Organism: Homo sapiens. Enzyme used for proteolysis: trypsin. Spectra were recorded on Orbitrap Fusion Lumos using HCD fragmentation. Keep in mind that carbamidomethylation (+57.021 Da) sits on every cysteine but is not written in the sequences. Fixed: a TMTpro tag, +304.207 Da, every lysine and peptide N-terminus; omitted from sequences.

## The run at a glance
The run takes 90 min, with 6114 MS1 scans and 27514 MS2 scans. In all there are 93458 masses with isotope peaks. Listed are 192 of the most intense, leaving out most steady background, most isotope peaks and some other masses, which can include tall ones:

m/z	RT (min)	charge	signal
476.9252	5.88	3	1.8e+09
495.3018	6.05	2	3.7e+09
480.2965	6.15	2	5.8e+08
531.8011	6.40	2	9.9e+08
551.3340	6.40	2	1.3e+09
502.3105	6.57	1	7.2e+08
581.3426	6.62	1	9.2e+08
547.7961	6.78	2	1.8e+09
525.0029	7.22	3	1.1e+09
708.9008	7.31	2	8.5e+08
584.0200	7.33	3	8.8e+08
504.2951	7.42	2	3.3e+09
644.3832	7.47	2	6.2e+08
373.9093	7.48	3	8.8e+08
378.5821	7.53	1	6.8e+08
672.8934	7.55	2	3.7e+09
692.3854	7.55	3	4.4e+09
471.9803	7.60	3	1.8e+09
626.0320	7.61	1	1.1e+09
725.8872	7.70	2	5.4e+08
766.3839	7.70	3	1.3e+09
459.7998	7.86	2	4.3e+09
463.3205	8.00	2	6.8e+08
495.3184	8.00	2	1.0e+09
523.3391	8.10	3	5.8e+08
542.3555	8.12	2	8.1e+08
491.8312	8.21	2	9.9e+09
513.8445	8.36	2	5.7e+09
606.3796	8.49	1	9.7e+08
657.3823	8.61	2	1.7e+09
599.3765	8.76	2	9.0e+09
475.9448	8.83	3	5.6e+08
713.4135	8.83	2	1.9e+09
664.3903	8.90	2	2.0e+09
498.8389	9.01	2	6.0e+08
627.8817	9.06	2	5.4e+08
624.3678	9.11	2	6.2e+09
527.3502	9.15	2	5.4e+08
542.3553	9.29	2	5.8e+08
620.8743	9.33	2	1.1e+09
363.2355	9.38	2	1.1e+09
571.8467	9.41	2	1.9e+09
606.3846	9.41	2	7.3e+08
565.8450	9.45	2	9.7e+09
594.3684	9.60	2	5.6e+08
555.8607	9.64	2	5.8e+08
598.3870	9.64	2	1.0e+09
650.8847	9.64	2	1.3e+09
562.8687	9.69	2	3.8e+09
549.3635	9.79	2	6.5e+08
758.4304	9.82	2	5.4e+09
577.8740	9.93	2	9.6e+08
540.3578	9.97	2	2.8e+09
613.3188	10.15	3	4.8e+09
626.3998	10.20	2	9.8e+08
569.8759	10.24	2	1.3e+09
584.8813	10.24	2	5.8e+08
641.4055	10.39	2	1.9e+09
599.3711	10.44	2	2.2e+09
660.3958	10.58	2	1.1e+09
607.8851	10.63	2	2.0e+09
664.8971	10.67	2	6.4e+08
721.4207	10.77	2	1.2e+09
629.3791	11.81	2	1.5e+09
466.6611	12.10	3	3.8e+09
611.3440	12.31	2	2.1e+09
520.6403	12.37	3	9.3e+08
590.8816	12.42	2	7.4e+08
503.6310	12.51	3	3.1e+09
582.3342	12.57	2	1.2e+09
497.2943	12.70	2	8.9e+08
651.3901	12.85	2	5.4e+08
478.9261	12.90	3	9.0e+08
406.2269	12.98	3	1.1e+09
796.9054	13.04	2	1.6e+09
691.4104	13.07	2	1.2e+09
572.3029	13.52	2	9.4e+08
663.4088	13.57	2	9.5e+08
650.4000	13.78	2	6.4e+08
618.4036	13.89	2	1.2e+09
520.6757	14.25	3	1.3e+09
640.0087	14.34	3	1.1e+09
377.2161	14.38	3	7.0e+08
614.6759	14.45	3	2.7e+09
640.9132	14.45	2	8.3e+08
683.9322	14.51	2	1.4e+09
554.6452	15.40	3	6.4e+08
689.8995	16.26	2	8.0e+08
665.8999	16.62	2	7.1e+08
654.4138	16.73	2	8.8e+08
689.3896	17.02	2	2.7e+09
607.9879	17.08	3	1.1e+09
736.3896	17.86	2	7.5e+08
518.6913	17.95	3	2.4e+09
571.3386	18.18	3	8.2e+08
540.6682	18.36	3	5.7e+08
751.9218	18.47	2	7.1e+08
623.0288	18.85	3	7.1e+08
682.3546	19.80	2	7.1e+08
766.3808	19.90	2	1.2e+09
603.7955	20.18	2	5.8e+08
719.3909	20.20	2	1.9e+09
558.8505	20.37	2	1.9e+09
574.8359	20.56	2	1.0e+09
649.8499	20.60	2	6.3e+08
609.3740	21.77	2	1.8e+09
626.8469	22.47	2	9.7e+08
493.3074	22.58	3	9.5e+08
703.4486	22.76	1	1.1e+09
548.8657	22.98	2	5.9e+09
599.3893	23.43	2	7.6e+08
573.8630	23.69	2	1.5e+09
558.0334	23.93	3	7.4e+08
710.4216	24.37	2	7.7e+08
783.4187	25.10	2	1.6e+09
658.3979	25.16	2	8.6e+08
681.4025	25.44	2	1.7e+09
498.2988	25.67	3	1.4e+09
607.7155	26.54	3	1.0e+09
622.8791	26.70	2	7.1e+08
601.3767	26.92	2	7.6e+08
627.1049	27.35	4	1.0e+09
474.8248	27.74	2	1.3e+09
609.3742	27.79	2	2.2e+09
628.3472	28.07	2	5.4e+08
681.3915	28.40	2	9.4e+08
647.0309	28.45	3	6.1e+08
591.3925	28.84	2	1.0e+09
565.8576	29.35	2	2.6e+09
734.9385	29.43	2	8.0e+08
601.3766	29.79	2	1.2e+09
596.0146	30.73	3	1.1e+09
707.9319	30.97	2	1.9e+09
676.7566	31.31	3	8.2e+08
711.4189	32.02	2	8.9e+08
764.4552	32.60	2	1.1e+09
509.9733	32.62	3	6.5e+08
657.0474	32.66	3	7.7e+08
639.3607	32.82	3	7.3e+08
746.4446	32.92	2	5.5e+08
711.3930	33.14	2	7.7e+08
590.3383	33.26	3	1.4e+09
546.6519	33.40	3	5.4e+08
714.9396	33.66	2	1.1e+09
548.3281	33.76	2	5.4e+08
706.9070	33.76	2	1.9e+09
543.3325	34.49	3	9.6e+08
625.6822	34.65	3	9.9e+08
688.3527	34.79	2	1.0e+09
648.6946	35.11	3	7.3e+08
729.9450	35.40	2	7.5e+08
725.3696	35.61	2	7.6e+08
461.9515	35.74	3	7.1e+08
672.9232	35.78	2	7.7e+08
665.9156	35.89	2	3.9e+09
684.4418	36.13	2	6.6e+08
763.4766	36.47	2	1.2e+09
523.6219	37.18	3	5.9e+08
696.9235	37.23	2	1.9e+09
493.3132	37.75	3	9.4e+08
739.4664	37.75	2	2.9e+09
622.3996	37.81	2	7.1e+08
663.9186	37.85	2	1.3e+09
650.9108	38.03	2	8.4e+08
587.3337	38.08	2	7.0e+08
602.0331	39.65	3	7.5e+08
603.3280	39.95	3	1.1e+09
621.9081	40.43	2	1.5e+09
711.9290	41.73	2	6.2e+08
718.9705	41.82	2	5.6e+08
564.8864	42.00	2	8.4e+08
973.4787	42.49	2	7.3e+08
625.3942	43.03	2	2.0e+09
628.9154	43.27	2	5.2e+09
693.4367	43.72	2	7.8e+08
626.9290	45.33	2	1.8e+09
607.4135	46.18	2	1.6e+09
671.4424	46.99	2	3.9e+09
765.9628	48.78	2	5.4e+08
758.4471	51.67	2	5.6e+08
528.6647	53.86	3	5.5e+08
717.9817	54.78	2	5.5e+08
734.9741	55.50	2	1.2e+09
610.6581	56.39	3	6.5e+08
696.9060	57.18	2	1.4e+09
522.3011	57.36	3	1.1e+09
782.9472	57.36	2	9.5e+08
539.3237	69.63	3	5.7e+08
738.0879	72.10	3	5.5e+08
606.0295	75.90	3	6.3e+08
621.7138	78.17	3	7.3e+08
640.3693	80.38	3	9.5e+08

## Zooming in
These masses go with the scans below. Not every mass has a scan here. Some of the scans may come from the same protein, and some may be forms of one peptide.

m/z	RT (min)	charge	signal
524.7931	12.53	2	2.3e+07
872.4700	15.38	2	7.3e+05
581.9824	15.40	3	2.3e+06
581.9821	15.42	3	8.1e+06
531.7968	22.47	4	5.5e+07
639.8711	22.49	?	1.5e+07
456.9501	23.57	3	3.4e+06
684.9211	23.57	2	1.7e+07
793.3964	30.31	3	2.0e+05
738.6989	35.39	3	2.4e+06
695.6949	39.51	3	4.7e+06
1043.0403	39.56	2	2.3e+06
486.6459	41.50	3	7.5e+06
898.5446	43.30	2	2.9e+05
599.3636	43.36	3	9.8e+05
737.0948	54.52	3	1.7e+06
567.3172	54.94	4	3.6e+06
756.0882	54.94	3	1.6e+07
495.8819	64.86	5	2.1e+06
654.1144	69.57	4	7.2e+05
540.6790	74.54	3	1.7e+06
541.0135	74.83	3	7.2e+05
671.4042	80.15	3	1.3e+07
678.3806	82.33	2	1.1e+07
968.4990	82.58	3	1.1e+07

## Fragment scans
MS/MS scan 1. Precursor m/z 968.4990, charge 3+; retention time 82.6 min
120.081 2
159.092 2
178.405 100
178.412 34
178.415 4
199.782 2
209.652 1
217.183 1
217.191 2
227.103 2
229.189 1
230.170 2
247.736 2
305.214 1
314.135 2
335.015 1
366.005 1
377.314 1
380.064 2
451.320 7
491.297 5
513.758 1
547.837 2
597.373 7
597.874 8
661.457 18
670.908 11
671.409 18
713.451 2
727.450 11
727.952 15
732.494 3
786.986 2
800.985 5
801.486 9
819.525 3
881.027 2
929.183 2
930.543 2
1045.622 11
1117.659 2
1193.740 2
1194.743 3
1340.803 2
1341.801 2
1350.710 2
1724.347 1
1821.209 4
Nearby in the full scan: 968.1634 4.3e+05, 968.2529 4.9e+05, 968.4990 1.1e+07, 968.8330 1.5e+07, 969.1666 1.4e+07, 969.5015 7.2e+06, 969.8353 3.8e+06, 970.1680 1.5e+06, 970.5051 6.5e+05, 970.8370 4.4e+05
Fragment ions: -
Candidate: unassigned

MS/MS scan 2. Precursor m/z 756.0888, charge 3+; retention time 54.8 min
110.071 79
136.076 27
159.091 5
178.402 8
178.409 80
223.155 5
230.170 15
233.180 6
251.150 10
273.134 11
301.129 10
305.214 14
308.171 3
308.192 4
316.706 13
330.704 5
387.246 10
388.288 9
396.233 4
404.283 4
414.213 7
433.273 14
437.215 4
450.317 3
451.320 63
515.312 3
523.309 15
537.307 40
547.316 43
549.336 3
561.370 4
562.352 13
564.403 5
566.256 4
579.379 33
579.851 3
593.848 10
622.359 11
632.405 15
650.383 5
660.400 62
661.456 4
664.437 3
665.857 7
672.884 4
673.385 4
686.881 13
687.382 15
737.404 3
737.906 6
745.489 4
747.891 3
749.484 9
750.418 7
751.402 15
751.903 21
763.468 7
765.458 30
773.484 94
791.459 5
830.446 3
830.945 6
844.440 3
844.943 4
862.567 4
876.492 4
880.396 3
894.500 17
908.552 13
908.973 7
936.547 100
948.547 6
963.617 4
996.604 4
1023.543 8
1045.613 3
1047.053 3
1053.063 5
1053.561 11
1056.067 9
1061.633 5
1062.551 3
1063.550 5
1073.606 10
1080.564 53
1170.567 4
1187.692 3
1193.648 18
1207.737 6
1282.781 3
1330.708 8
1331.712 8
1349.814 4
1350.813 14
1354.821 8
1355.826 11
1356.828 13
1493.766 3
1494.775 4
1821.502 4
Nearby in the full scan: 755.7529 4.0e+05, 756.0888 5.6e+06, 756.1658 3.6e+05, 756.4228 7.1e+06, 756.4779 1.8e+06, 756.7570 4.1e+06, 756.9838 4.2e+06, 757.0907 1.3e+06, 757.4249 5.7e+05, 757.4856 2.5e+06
Fragment ions: H immonium 110.07, Y immonium 136.08, W immonium 159.09, int(HL-CO) 223.16, int(HL) 251.15, int(YH-CO) 273.13, int(YH) 301.13, intact tag 305.21, int(HLG) 308.17, int(LYH) 414.21, b1 433.27, int(HLGE) 437.22, y1 451.32, b6²⁺ 537.31, b2 547.32, y2-H2O 561.37, y2-NH3 562.35, y2 579.38, b7²⁺ 593.85, b8²⁺ 622.36, a3 632.41, b3 660.40, y8²⁺ 665.86, b9²⁺ 686.88, b9²⁺+i 687.38, a4 745.49, p-NH3³⁺ 750.42, b10²⁺ 751.40, b10²⁺+i 751.90, y3 765.46, b4 773.48, b11²⁺ 844.44, b11²⁺+i 844.94, y4-H2O 876.49, y4 894.50, a5 908.55, y12-NH3²⁺ 908.97, b5 936.55, y5 1023.54, a6 1045.61, y6-H2O 1062.55, b6 1073.61, y6 1080.56, y7 1193.65, y8 1330.71, y8+i 1331.71, y9 1493.77, y9+i 1494.78
Candidate: QNILYHLGEEWQK (very high)
From: Centromere/kinetochore protein zw10 homolog (ZW10, O43264)

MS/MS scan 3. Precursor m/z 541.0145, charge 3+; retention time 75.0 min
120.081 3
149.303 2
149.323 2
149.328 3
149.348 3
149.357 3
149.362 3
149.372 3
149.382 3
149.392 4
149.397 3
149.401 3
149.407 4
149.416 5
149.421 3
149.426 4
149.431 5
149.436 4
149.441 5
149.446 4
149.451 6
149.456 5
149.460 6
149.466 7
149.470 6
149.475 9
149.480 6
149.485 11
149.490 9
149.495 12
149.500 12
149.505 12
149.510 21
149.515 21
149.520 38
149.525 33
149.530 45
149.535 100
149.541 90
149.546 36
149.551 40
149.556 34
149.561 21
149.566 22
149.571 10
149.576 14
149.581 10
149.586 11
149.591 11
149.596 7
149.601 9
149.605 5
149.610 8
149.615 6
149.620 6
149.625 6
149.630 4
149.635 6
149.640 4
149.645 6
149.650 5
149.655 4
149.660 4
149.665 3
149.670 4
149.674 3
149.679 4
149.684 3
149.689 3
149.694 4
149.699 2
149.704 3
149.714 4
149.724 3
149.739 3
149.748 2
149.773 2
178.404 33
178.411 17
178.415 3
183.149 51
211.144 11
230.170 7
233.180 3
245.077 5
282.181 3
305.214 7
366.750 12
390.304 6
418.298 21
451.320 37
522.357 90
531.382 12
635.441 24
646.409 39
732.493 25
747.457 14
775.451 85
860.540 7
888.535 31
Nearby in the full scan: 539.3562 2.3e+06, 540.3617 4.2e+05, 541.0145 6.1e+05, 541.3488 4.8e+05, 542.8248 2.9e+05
Fragment ions: int(PIA) 282.18, intact tag 305.21, y4²⁺ 366.75, a1 390.30, b1 418.30, y1 451.32, y2 522.36, b2 531.38, y3 635.44, b3 646.41, y4 732.49, a4 747.46, b4 775.45, a5 860.54, b5 888.54
Candidate: LLDELPIAK as its M+1 isotope (very high)
From: Ankyrin repeat and SOCS box protein 7 (ASB7, Q9H672)

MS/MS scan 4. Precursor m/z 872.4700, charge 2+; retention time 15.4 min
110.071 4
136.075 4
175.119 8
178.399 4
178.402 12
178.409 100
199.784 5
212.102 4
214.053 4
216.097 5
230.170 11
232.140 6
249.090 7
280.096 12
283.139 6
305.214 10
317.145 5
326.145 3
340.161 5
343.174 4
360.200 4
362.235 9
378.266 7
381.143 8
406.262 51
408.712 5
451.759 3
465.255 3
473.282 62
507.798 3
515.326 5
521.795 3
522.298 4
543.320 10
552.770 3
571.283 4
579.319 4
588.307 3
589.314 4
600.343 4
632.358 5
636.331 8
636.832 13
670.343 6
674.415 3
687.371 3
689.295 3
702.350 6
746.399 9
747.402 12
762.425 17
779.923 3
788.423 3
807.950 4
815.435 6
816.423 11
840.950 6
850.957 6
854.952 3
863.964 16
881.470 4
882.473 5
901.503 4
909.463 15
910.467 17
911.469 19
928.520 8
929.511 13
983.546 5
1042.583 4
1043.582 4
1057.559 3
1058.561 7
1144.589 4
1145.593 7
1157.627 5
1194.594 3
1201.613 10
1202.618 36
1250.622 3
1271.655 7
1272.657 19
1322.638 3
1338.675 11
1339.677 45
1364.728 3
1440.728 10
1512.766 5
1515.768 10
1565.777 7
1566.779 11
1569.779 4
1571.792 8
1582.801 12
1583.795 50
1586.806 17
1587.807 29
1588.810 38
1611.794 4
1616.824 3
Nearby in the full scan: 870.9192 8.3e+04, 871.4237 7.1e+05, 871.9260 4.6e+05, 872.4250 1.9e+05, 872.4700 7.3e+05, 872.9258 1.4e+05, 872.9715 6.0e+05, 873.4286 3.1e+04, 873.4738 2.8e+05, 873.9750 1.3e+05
Fragment ions: H immonium 110.07, y1 175.12, y2 232.14, intact tag 305.21, y3-NH3 343.17, y3 360.20, a1 378.27, b1 406.26, b6²⁺ 465.26, y4 473.28, a2 515.33, b7²⁺ 521.80, b2 543.32, y5-NH3 571.28, y5 588.31, b3 600.34, b9²⁺ 636.33, b4 687.37, y6 702.35, a5 788.42, y7 815.44, b5 816.42, y8 928.52, b7 1042.58, b7+i 1043.58, y9 1057.56, y10 1144.59, y11 1201.61, b9 1271.66, y12 1338.68
Candidate: THGSEIINDLQGR (very high)
From: Rho-associated protein kinase 2 (ROCK2, O75116)

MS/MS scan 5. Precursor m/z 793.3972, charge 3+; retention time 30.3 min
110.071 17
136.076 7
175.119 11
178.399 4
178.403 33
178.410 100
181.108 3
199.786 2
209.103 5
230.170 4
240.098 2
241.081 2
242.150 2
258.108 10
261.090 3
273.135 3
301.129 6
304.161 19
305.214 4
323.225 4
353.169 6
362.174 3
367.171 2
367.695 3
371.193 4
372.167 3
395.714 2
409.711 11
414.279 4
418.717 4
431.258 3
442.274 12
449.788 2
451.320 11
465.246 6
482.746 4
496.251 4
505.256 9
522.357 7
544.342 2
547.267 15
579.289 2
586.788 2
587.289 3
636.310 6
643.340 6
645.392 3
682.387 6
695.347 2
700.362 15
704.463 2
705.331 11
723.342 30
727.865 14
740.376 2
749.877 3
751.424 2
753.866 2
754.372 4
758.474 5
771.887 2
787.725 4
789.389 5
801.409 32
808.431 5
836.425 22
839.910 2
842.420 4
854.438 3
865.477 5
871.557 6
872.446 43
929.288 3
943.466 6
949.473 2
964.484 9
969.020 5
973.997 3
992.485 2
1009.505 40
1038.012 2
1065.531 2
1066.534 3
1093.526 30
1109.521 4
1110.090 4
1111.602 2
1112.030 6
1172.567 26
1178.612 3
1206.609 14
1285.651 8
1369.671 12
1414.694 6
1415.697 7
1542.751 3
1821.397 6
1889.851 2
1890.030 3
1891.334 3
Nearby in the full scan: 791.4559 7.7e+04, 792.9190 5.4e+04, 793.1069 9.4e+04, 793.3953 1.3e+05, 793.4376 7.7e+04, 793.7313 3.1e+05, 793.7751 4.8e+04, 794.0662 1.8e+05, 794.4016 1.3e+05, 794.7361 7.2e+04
Fragment ions: H immonium 110.07, Y immonium 136.08, y1 175.12, int(HA-CO) 181.11, int(HA) 209.10, int(QE-H2O) 240.10, int(LQ) 242.15, int(QE) 258.11, int(YH-CO) 273.14, int(YH) 301.13, y2 304.16, intact tag 305.21, int(HATG) 367.17, int(LQE) 371.19, int(YHA) 372.17, b1 465.25, y9-H2O²⁺ 496.25, y9²⁺ 505.26, b3 579.29, y10²⁺ 586.79, y10²⁺+i 587.29, b4 636.31, y5 643.34, a5 695.35, y6 700.36, b5-H2O 705.33, b5 723.34, b11²⁺ 753.87, b11²⁺+i 754.37, y13²⁺ 771.89, p-NH3³⁺ 787.73, b12²⁺ 789.39, y7 801.41, a6 808.43, b6 836.43, b13²⁺ 839.91, y8-H2O 854.44, y8 872.45, b7 964.48, y9-NH3 992.49, y9 1009.51, b17²⁺ 1038.01, a8 1065.53, b8 1093.53, y10 1172.57, a9 1178.61, b9 1206.61, y11 1285.65, b10 1369.67, y12 1414.69, y12+i 1415.70, y13 1542.75
Candidate: CGGGSLQEIYHATGPLEER (very high)
From: Mitogen-activated protein kinase kinase kinase kinase 2 (MAP4K2, Q12851)

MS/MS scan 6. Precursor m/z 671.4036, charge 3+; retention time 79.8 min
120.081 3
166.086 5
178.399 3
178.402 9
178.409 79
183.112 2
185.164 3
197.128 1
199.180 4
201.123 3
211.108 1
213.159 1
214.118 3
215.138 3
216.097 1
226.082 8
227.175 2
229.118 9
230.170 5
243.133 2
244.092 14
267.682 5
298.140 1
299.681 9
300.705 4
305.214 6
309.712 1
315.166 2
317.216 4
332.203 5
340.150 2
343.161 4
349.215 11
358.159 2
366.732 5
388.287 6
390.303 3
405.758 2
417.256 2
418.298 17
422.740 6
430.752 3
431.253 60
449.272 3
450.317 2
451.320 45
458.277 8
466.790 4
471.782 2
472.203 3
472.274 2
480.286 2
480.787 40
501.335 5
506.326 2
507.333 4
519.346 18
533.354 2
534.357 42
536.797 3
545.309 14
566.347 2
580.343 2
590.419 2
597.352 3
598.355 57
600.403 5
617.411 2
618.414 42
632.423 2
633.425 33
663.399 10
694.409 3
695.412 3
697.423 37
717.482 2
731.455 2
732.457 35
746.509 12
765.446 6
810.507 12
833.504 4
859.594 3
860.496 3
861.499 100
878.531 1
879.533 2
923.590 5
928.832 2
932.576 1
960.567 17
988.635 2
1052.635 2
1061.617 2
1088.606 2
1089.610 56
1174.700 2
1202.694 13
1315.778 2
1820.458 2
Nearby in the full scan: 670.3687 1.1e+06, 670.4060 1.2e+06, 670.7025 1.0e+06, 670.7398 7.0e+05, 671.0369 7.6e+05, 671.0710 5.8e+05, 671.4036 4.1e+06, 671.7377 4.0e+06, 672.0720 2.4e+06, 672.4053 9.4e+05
Fragment ions: int(TV-H2O) 183.11, int(LV-CO) 185.16, int(LL-CO) 199.18, int(TV) 201.12, int(EV-H2O) 211.11, int(LV) 213.16, int(VN) 214.12, int(EL-CO) 215.14, int(NE-CO) 216.10, int(NE-H2O) 226.08, int(LL) 227.18, int(EV) 229.12, int(EL) 243.13, int(NE) 244.09, y2-CH4SO²⁺ 267.68, y2²⁺ 299.68, intact tag 305.21, int(TVN) 315.17, y3-CH4SO²⁺ 317.22, int(EVE-H2O) 340.15, int(VNE) 343.16, y3²⁺ 349.22, int(EVE) 358.16, a1 390.30, y4²⁺ 405.76, b1 418.30, y1 451.32, int(NEVE) 472.20, b2-H2O 501.34, b2 519.35, y2-CH4SO 534.36, y2-H2O 580.34, a3 590.42, y2 598.36, b3-H2O 600.40, b3 618.41, y3-CH4SO 633.43, y3 697.42, b4 732.46, y4-CH4SO 746.51, y4 810.51, a5 833.50, y5-CH4SO 859.59, b5 861.50, y5 923.59, a6 932.58, b6 960.57, y6-CH4SO 988.64, y6 1052.64, a7 1061.62, b7 1089.61, a8 1174.70, b8 1202.69, b9 1315.78
Candidate: ITVNEVELLVM[Oxidation]K (very high)
From: 26S proteasome non-ATPase regulatory subunit 13 (PSMD13, Q9UNM6)

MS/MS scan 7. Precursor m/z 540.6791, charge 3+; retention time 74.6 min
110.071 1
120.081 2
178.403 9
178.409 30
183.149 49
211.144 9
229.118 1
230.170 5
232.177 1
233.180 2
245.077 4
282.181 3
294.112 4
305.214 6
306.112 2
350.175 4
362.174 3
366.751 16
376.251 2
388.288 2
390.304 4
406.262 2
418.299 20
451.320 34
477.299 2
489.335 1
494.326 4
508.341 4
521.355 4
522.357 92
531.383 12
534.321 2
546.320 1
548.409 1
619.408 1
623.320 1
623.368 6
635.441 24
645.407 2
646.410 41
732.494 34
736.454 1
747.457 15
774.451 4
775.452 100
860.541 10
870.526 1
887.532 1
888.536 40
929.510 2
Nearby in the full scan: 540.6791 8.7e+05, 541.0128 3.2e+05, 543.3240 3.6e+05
Fragment ions: int(LP-CO) 183.15, int(LP) 211.14, int(LD) 229.12, int(DE) 245.08, int(PIA) 282.18, intact tag 305.21, y4²⁺ 366.75, a1 390.30, b1 418.30, y1 451.32, y2 522.36, b2 531.38, y3 635.44, b3 646.41, y4 732.49, a4 747.46, b4 775.45, a5 860.54, b5-H2O 870.53, b5 888.54
Candidate: LLDELPIAK (very high)
From: Ankyrin repeat and SOCS box protein 7 (ASB7, Q9H672)

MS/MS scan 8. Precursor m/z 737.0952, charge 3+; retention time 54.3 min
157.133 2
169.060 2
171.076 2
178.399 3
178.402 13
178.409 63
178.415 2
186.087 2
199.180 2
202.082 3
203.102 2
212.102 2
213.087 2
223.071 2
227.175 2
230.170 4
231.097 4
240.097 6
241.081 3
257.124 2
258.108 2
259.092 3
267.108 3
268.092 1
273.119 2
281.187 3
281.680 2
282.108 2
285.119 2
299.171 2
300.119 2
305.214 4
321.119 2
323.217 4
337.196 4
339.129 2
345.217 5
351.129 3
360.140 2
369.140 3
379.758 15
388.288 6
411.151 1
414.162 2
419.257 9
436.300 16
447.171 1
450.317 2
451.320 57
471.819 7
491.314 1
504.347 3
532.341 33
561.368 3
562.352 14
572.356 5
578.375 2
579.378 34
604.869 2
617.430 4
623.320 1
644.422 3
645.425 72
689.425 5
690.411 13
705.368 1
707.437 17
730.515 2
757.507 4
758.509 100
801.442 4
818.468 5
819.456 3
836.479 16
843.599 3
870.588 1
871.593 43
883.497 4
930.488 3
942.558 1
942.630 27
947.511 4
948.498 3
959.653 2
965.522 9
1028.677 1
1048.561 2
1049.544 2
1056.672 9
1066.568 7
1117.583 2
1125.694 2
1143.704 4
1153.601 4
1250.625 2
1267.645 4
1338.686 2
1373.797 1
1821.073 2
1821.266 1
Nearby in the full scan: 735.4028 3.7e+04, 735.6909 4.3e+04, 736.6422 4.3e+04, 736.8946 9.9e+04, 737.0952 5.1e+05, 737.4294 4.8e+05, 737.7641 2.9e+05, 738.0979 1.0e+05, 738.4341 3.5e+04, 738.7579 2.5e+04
Fragment ions: int(AN) 186.09, int(LL-CO) 199.18, int(NS) 202.08, int(TE-CO) 203.10, int(TE-H2O) 213.09, int(LL) 227.18, int(TE) 231.10, int(EQ-H2O) 240.10, int(EE-H2O) 241.08, int(QQ) 257.12, int(EQ) 258.11, int(EE) 259.09, int(ANS) 273.12, y2-NH3²⁺ 281.68, int(LAN) 299.17, intact tag 305.21, int(TEE) 360.14, b1 419.26, int(STEE) 447.17, y1 451.32, a2 504.35, b2 532.34, y2-H2O 561.37, y2-NH3 562.35, y2 579.38, a3 617.43, b3 645.43, y3-H2O 689.43, y3-NH3 690.41, y3 707.44, a4 730.52, b4 758.51, y4-H2O 818.47, y4-NH3 819.46, y4 836.48, a5 843.60, b5 871.59, b6 942.63, y5-H2O 947.51, y5-NH3 948.50, y5 965.52, a7 1028.68, y6-H2O 1048.56, y6-NH3 1049.54, b7 1056.67, y6 1066.57, b8-H2O 1125.69, b8 1143.70, y7 1153.60, y8-NH3 1250.63, y8 1267.65, y9 1338.69, b10 1373.80
Candidate: NLLLLANSTEEQQK (very high)
From: Rho-associated protein kinase 2 (ROCK2, O75116)

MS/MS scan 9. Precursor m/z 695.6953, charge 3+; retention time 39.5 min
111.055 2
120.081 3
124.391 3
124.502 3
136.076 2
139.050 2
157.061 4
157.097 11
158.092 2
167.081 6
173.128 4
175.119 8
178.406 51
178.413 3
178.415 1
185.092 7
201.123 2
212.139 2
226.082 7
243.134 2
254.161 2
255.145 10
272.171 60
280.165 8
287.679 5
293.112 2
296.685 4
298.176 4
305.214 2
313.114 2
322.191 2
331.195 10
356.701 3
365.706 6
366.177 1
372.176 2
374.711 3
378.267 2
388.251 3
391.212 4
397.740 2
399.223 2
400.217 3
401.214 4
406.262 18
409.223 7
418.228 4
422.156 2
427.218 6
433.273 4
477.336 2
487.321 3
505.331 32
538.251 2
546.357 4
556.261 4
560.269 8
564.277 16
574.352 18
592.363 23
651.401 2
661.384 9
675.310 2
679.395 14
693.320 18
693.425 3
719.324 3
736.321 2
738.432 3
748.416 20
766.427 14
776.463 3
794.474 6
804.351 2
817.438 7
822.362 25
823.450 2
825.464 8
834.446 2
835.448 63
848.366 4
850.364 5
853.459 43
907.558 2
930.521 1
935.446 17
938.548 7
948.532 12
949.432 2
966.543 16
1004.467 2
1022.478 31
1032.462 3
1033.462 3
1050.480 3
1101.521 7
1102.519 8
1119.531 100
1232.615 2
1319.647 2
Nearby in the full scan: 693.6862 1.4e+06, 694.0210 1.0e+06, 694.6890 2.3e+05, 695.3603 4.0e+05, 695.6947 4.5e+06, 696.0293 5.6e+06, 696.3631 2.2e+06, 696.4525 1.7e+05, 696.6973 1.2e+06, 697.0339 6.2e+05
Fragment ions: Y immonium 136.08, int(PS-CO) 157.10, y1-NH3 158.09, int(PS-H2O) 167.08, int(SL-CO) 173.13, y1 175.12, int(PS) 185.09, int(SL) 201.12, int(LE) 243.13, y2-H2O 254.16, y2-NH3 255.15, y2 272.17, int(SLP-H2O) 280.17, int(EY) 293.11, int(SLP) 298.18, intact tag 305.21, int(LEE) 372.18, a1 378.27, y3 401.21, b1 406.26, int(EEY) 422.16, int(PSLE) 427.22, a2 477.34, b2-H2O 487.32, b2 505.33, int(PSLEE) 556.26, y9²⁺ 560.27, y4 564.28, b3-H2O 574.35, b3 592.36, a4 651.40, b4-H2O 661.38, y5-H2O 675.31, b4 679.40, y5 693.32, int(PSLEEY) 719.32, a5 738.43, b5-H2O 748.42, b5 766.43, y6-H2O 804.35, y6 822.36, a6 825.46, b6-H2O 835.45, b6 853.46, y7 935.45, a7 938.55, b7-H2O 948.53, b7 966.54, y8-H2O 1004.47, y8 1022.48, y9-H2O 1101.52, y9-H2O+i 1102.52, y9 1119.53, y10 1232.62, y11 1319.65
Candidate: TVSSSSLPSLEEYEPR (very high)
From: Probable helicase with zinc finger domain (HELZ, P42694)
Probable second peptide in the scan: QLFTLQTVNSNGTSDR/3 at m/z 695.70, with b2 546.36, b3 693.43, y7 736.32, b4 794.47, y8 850.36, b5 907.56, y9 949.43, y10 1050.48

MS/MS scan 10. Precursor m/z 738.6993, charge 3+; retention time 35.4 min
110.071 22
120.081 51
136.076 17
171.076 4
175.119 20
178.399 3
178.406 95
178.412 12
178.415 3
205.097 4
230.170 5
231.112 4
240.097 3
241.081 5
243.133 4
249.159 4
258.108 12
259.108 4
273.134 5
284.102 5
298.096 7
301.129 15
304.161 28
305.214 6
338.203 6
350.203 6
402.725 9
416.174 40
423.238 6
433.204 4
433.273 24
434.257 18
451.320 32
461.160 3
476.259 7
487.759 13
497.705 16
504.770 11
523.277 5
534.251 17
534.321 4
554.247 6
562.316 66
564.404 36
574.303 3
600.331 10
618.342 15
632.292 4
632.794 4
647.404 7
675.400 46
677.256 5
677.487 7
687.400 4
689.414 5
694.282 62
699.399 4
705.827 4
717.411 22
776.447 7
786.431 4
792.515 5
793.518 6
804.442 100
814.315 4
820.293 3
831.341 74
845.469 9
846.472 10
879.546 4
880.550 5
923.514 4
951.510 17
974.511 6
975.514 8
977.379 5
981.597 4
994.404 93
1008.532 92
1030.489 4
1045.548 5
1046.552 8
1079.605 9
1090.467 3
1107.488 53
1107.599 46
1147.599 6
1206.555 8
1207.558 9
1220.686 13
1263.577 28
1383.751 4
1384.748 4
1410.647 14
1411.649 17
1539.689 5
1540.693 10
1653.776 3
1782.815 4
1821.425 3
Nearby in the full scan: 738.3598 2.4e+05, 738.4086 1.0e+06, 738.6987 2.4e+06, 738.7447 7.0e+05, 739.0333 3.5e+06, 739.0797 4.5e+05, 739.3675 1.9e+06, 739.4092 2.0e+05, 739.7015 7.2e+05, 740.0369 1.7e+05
Fragment ions: H immonium 110.07, F immonium 120.08, Y immonium 136.08, y1 175.12, int(FG) 205.10, int(EL) 243.13, int(YH-CO) 273.13, int(HC) 298.10, int(YH) 301.13, y2 304.16, intact tag 305.21, y6²⁺ 416.17, y3 433.20, b1 433.27, int(YHC) 461.16, y7²⁺ 497.71, y4 534.25, a2 534.32, y8²⁺ 554.25, b2 562.32, y10²⁺ 632.29, y10²⁺+i 632.79, a3 647.40, b3 675.40, y5-NH3 677.26, y5 694.28, y11²⁺ 705.83, a4 776.45, b4-H2O 786.43, b4 804.44, y6-NH3 814.32, y6 831.34, a5 923.51, b5 951.51, y7-NH3 977.38, y7 994.40, b6 1008.53, a7 1079.61, y8-NH3 1090.47, y8 1107.49, b7 1107.60, y9 1206.56, y9+i 1207.56, b8 1220.69, y10 1263.58, b9 1383.75, b9+i 1384.75, y11 1410.65, y11+i 1411.65, y12 1539.69
Candidate: QELEFGVIYHCTEER (very high)
From: Inositol monophosphatase 2 (IMPA2, O14732)

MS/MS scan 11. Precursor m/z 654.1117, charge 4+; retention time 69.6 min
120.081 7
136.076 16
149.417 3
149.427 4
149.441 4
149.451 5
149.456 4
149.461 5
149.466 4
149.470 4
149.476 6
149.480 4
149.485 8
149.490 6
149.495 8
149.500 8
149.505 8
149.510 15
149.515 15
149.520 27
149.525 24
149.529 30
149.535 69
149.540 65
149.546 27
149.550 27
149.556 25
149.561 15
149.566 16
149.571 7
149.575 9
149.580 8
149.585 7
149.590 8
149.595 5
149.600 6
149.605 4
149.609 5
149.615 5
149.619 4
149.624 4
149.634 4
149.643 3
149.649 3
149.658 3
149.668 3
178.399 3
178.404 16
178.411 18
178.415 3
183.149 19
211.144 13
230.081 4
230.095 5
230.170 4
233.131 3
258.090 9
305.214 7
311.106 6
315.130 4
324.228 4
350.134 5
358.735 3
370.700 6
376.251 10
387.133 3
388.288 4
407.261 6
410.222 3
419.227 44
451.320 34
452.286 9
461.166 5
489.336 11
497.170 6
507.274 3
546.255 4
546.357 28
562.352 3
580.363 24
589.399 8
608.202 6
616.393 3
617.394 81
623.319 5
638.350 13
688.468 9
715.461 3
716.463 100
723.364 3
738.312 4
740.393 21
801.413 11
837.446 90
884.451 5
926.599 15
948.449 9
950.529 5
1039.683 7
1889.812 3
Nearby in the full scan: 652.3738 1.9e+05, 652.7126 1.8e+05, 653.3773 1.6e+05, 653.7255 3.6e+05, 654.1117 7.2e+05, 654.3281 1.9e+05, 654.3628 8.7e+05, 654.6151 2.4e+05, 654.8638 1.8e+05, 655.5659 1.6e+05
Fragment ions: Y immonium 136.08, intact tag 305.21, int(QGE) 315.13, int(PLI) 324.23, int(GEY) 350.13, y3²⁺ 370.70, b1 376.25, int(PCE) 387.13, y4-H2O²⁺ 410.22, y4²⁺ 419.23, y1 451.32, int(PLIQ) 452.29, b2 489.34, int(GEYM[Oxidation]) 497.17, b3 546.36, y2-H2O 562.35, y2 580.36, a4 589.40, b4 617.39, int(PLIQGE) 638.35, a5 688.47, b5 716.46, y3-NH3 723.36, y3 740.39, y4 837.45, b7 926.60, y5 950.53, b8 1039.68
Candidate: AIGAVPLIQGEYM[Oxidation]IPCEK (very high)
From: Cathepsin D (CTSD, P07339)

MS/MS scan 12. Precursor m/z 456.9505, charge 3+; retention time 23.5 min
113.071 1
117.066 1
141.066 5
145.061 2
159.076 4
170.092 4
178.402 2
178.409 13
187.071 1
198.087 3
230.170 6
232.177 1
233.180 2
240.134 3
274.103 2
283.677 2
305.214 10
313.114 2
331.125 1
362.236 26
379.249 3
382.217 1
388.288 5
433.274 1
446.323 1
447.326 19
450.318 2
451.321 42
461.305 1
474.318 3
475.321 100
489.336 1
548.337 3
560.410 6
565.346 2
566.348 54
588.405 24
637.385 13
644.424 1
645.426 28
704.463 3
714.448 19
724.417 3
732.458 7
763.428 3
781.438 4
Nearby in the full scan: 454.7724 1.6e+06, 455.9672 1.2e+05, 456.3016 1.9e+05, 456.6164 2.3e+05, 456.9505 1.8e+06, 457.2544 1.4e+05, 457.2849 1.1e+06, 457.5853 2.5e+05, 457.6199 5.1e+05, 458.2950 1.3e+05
Fragment ions: int(GS-CO) 117.07, int(SA-H2O) 141.07, int(GS) 145.06, int(SA) 159.08, int(AD) 187.07, int(SAD) 274.10, y2²⁺ 283.68, intact tag 305.21, int(GSAD) 331.13, b1 362.24, y5-H2O²⁺ 382.22, a2 447.33, y1 451.32, b2 475.32, y2-H2O 548.34, a3 560.41, y2 566.35, b3 588.41, y3 637.39, b4 645.43, a5 704.46, b5-H2O 714.45, y4 724.42, b5 732.46, y5-H2O 763.43, y5 781.44
Candidate: GLLGSADK (very high)
From: FAST kinase domain-containing protein 4 (TBRG4, Q969Z0)

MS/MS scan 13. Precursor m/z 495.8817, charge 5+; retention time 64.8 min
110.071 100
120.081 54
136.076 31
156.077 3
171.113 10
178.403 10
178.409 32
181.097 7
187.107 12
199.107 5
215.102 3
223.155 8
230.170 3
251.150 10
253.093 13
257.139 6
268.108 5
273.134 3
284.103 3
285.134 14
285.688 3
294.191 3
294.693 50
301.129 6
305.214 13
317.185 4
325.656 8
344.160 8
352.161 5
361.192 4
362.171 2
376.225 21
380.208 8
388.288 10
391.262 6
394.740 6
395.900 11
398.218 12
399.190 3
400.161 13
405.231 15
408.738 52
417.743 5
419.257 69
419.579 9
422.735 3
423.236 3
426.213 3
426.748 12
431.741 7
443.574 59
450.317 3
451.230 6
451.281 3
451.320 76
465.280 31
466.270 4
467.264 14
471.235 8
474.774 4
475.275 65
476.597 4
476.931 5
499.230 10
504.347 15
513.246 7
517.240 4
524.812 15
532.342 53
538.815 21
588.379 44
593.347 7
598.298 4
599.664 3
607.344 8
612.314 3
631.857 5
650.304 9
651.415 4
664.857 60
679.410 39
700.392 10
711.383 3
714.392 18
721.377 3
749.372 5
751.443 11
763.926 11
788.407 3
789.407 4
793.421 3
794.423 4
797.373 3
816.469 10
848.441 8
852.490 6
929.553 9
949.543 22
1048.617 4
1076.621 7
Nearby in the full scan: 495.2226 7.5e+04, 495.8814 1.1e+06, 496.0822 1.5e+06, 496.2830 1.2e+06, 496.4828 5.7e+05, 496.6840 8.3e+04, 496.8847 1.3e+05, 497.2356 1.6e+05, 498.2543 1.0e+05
Fragment ions: H immonium 110.07, F immonium 120.08, Y immonium 136.08, int(PT-CO) 171.11, int(PT-H2O) 181.10, int(DV-CO) 187.11, int(PT) 199.11, int(DV) 215.10, y3³⁺ 251.15, int(HD) 253.09, int(FH-CO) 257.14, int(YH-CO) 273.13, int(FH) 285.13, y2²⁺ 294.69, int(YH) 301.13, intact tag 305.21, y5³⁺ 317.19, int(PTY-H2O) 344.16, int(HDV) 352.16, int(PTY) 362.17, y3²⁺ 376.23, a1 391.26, int(IFH) 398.22, int(FHD) 400.16, b7³⁺ 405.23, b4²⁺ 408.74, y4-H2O²⁺ 417.74, b1 419.26, y4²⁺ 426.75, b8³⁺ 443.57, int(HDVV) 451.23, y1 451.32, b5²⁺ 465.28, y5-H2O²⁺ 466.27, y9³⁺ 467.26, y5²⁺ 475.28, b9³⁺ 476.60, b9³⁺+i 476.93, int(FHDV) 499.23, a2 504.35, int(LFHD) 513.25, y6²⁺ 524.81, b2 532.34, b6²⁺ 538.82, y2 588.38, y12³⁺ 599.66, b7²⁺ 607.34, y8²⁺ 631.86, a3 651.42, b8²⁺ 664.86, b3 679.41, y9²⁺ 700.39, b9²⁺ 714.39, y3 751.44, b10²⁺ 763.93, b4 816.47, y4 852.49, b5 929.55, y5 949.54, y6 1048.62, b6 1076.62
Candidate: NIFHLFHDVVPTYHK (very high)
From: Centromere/kinetochore protein zw10 homolog (ZW10, O43264)

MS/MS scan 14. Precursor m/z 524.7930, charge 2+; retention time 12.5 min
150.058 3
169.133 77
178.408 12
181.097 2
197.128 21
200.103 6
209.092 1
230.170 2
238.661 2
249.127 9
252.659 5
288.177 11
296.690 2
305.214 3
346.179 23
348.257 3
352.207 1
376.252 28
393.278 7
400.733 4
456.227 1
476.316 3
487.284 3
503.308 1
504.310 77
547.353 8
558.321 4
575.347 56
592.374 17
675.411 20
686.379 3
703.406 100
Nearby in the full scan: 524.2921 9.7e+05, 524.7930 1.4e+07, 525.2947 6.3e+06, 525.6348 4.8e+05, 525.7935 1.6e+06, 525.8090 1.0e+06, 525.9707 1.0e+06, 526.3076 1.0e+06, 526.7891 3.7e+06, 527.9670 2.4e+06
Fragment ions: y1 150.06, int(PV-CO) 169.13, int(PV) 197.13, int(QA) 200.10, y2 249.13, intact tag 305.21, y3 346.18, a1 348.26, b1 376.25, y4-H2O 456.23, a2 476.32, b2-NH3 487.28, b2 504.31, a3 547.35, b3-NH3 558.32, b3 575.35, a4 675.41, b4-NH3 686.38, b4 703.41
Candidate: AQAQPVM (very high)
From: ATP synthase peripheral stalk subunit b, mitochondrial (ATP5PB, P24539)

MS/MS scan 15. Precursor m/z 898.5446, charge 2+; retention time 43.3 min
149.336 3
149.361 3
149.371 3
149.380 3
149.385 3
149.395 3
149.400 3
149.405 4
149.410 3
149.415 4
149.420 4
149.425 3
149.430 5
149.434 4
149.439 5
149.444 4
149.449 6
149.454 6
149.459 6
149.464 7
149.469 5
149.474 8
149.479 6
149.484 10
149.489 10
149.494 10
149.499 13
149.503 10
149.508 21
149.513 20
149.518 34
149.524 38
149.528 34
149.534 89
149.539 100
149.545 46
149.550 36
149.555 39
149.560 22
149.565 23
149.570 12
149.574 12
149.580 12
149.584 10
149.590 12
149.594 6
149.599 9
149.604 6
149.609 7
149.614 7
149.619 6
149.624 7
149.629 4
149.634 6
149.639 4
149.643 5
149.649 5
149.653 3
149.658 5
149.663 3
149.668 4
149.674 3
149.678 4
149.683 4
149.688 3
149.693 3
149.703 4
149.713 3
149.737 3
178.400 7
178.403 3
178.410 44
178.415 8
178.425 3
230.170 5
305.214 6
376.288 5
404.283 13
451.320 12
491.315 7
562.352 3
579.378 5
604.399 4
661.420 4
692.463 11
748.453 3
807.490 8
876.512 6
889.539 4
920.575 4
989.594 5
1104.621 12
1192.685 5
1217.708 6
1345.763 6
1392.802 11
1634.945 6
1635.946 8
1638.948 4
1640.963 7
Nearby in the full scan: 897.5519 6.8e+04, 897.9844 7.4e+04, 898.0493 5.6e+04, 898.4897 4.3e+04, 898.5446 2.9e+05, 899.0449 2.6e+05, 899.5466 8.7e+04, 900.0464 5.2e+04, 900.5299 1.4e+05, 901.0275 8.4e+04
Fragment ions: intact tag 305.21, a1 376.29, b1 404.28, y1 451.32, b2 491.32, y2-NH3 562.35, y2 579.38, b3 604.40, b4 661.42, y3 692.46, b5 748.45, y4 807.49, b6 876.51, p-H2O²⁺ 889.54, y5 920.58, b7 989.59, b8 1104.62, y8 1192.69, b9 1217.71, b10 1345.76, y10 1392.80
Candidate: VSLGSQIDLQK (high)
From: Protein cordon-bleu (COBL, O75128)

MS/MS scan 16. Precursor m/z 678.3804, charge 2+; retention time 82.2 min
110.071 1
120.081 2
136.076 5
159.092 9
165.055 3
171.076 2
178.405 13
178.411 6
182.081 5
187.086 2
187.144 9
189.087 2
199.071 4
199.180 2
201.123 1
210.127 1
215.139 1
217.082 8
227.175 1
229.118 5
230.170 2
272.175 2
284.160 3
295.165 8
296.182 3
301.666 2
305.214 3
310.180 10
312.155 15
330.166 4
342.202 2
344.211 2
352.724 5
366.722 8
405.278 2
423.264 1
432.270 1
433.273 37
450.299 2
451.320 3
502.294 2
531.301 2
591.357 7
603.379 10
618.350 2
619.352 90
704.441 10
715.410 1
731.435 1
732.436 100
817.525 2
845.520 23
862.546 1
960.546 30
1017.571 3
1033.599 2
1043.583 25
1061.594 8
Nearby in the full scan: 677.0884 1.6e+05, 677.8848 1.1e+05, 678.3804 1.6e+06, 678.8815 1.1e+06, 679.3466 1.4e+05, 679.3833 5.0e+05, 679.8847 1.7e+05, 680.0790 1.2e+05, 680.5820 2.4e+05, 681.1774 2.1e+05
Fragment ions: Y immonium 136.08, W immonium 159.09, y1 182.08, int(TL-CO) 187.14, int(DT-CO) 189.09, int(DT-H2O) 199.07, int(LI-CO) 199.18, int(ID-CO) 201.12, int(TL) 215.14, int(DT) 217.08, int(LI) 227.18, int(ID) 229.12, y2 295.17, intact tag 305.21, int(IDT-H2O) 312.16, int(IDT) 330.17, int(LID) 342.20, a1 405.28, b1 433.27, a2 591.36, b2 619.35, a3 704.44, b3-NH3 715.41, b3 732.44, a4 817.53, b4 845.52, b5 960.55, a6 1033.60, b6-H2O 1043.58, b6 1061.59
Candidate: QWLIDTLY (very high)
From: 26S proteasome non-ATPase regulatory subunit 13 (PSMD13, Q9UNM6)

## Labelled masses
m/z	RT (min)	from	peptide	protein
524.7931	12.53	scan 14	AQAQPVM	ATP5PB
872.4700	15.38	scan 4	THGSEIINDLQGR	ROCK2
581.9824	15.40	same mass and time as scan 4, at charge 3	THGSEIINDLQGR	ROCK2
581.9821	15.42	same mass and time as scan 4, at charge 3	THGSEIINDLQGR	ROCK2
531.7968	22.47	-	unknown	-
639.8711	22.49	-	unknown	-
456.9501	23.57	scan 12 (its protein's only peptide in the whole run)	GLLGSADK	TBRG4 (rests on one peptide)
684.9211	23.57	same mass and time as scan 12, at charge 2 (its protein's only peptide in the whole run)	GLLGSADK	TBRG4 (rests on one peptide)
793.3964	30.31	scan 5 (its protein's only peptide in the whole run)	CGGGSLQEIYHATGPLEER	MAP4K2 (rests on one peptide)
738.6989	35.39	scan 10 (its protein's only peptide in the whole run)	QELEFGVIYHCTEER	IMPA2 (rests on one peptide)
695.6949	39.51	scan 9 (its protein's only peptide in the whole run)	TVSSSSLPSLEEYEPR	HELZ (rests on one peptide)
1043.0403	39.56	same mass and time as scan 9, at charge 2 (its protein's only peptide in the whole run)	TVSSSSLPSLEEYEPR	HELZ (rests on one peptide)
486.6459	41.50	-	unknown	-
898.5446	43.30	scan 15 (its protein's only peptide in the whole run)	VSLGSQIDLQK	COBL (rests on one peptide)
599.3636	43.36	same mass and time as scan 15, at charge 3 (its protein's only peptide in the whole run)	VSLGSQIDLQK	COBL (rests on one peptide)
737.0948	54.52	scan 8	NLLLLANSTEEQQK	ROCK2
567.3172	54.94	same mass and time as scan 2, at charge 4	QNILYHLGEEWQK	ZW10
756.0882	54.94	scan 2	QNILYHLGEEWQK	ZW10
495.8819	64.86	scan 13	NIFHLFHDVVPTYHK	ZW10
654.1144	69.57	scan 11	AIGAVPLIQGEYM[Oxidation]IPCEK	CTSD
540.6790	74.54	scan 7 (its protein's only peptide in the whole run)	LLDELPIAK	ASB7 (rests on one peptide)
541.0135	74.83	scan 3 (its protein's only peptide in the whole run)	LLDELPIAK as its M+1 isotope	ASB7 (rests on one peptide)
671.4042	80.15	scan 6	ITVNEVELLVM[Oxidation]K	PSMD13
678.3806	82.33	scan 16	QWLIDTLY	PSMD13
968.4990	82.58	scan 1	unknown	-

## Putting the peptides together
- Scans 2 and 13: 2 peptides of Centromere/kinetochore protein zw10 homolog (ZW10, O43264). These scans cover residues 171-183 and 514-528 of its 779 residues.
- Scans 4 and 8: 2 peptides of Rho-associated protein kinase 2 (ROCK2, O75116). These scans cover residues 635-647 and 1326-1339 of its 1388 residues.
- Scans 6 and 16: 2 peptides of 26S proteasome non-ATPase regulatory subunit 13 (PSMD13, Q9UNM6). These scans cover residues 231-238 and 302-313 of its 376 residues.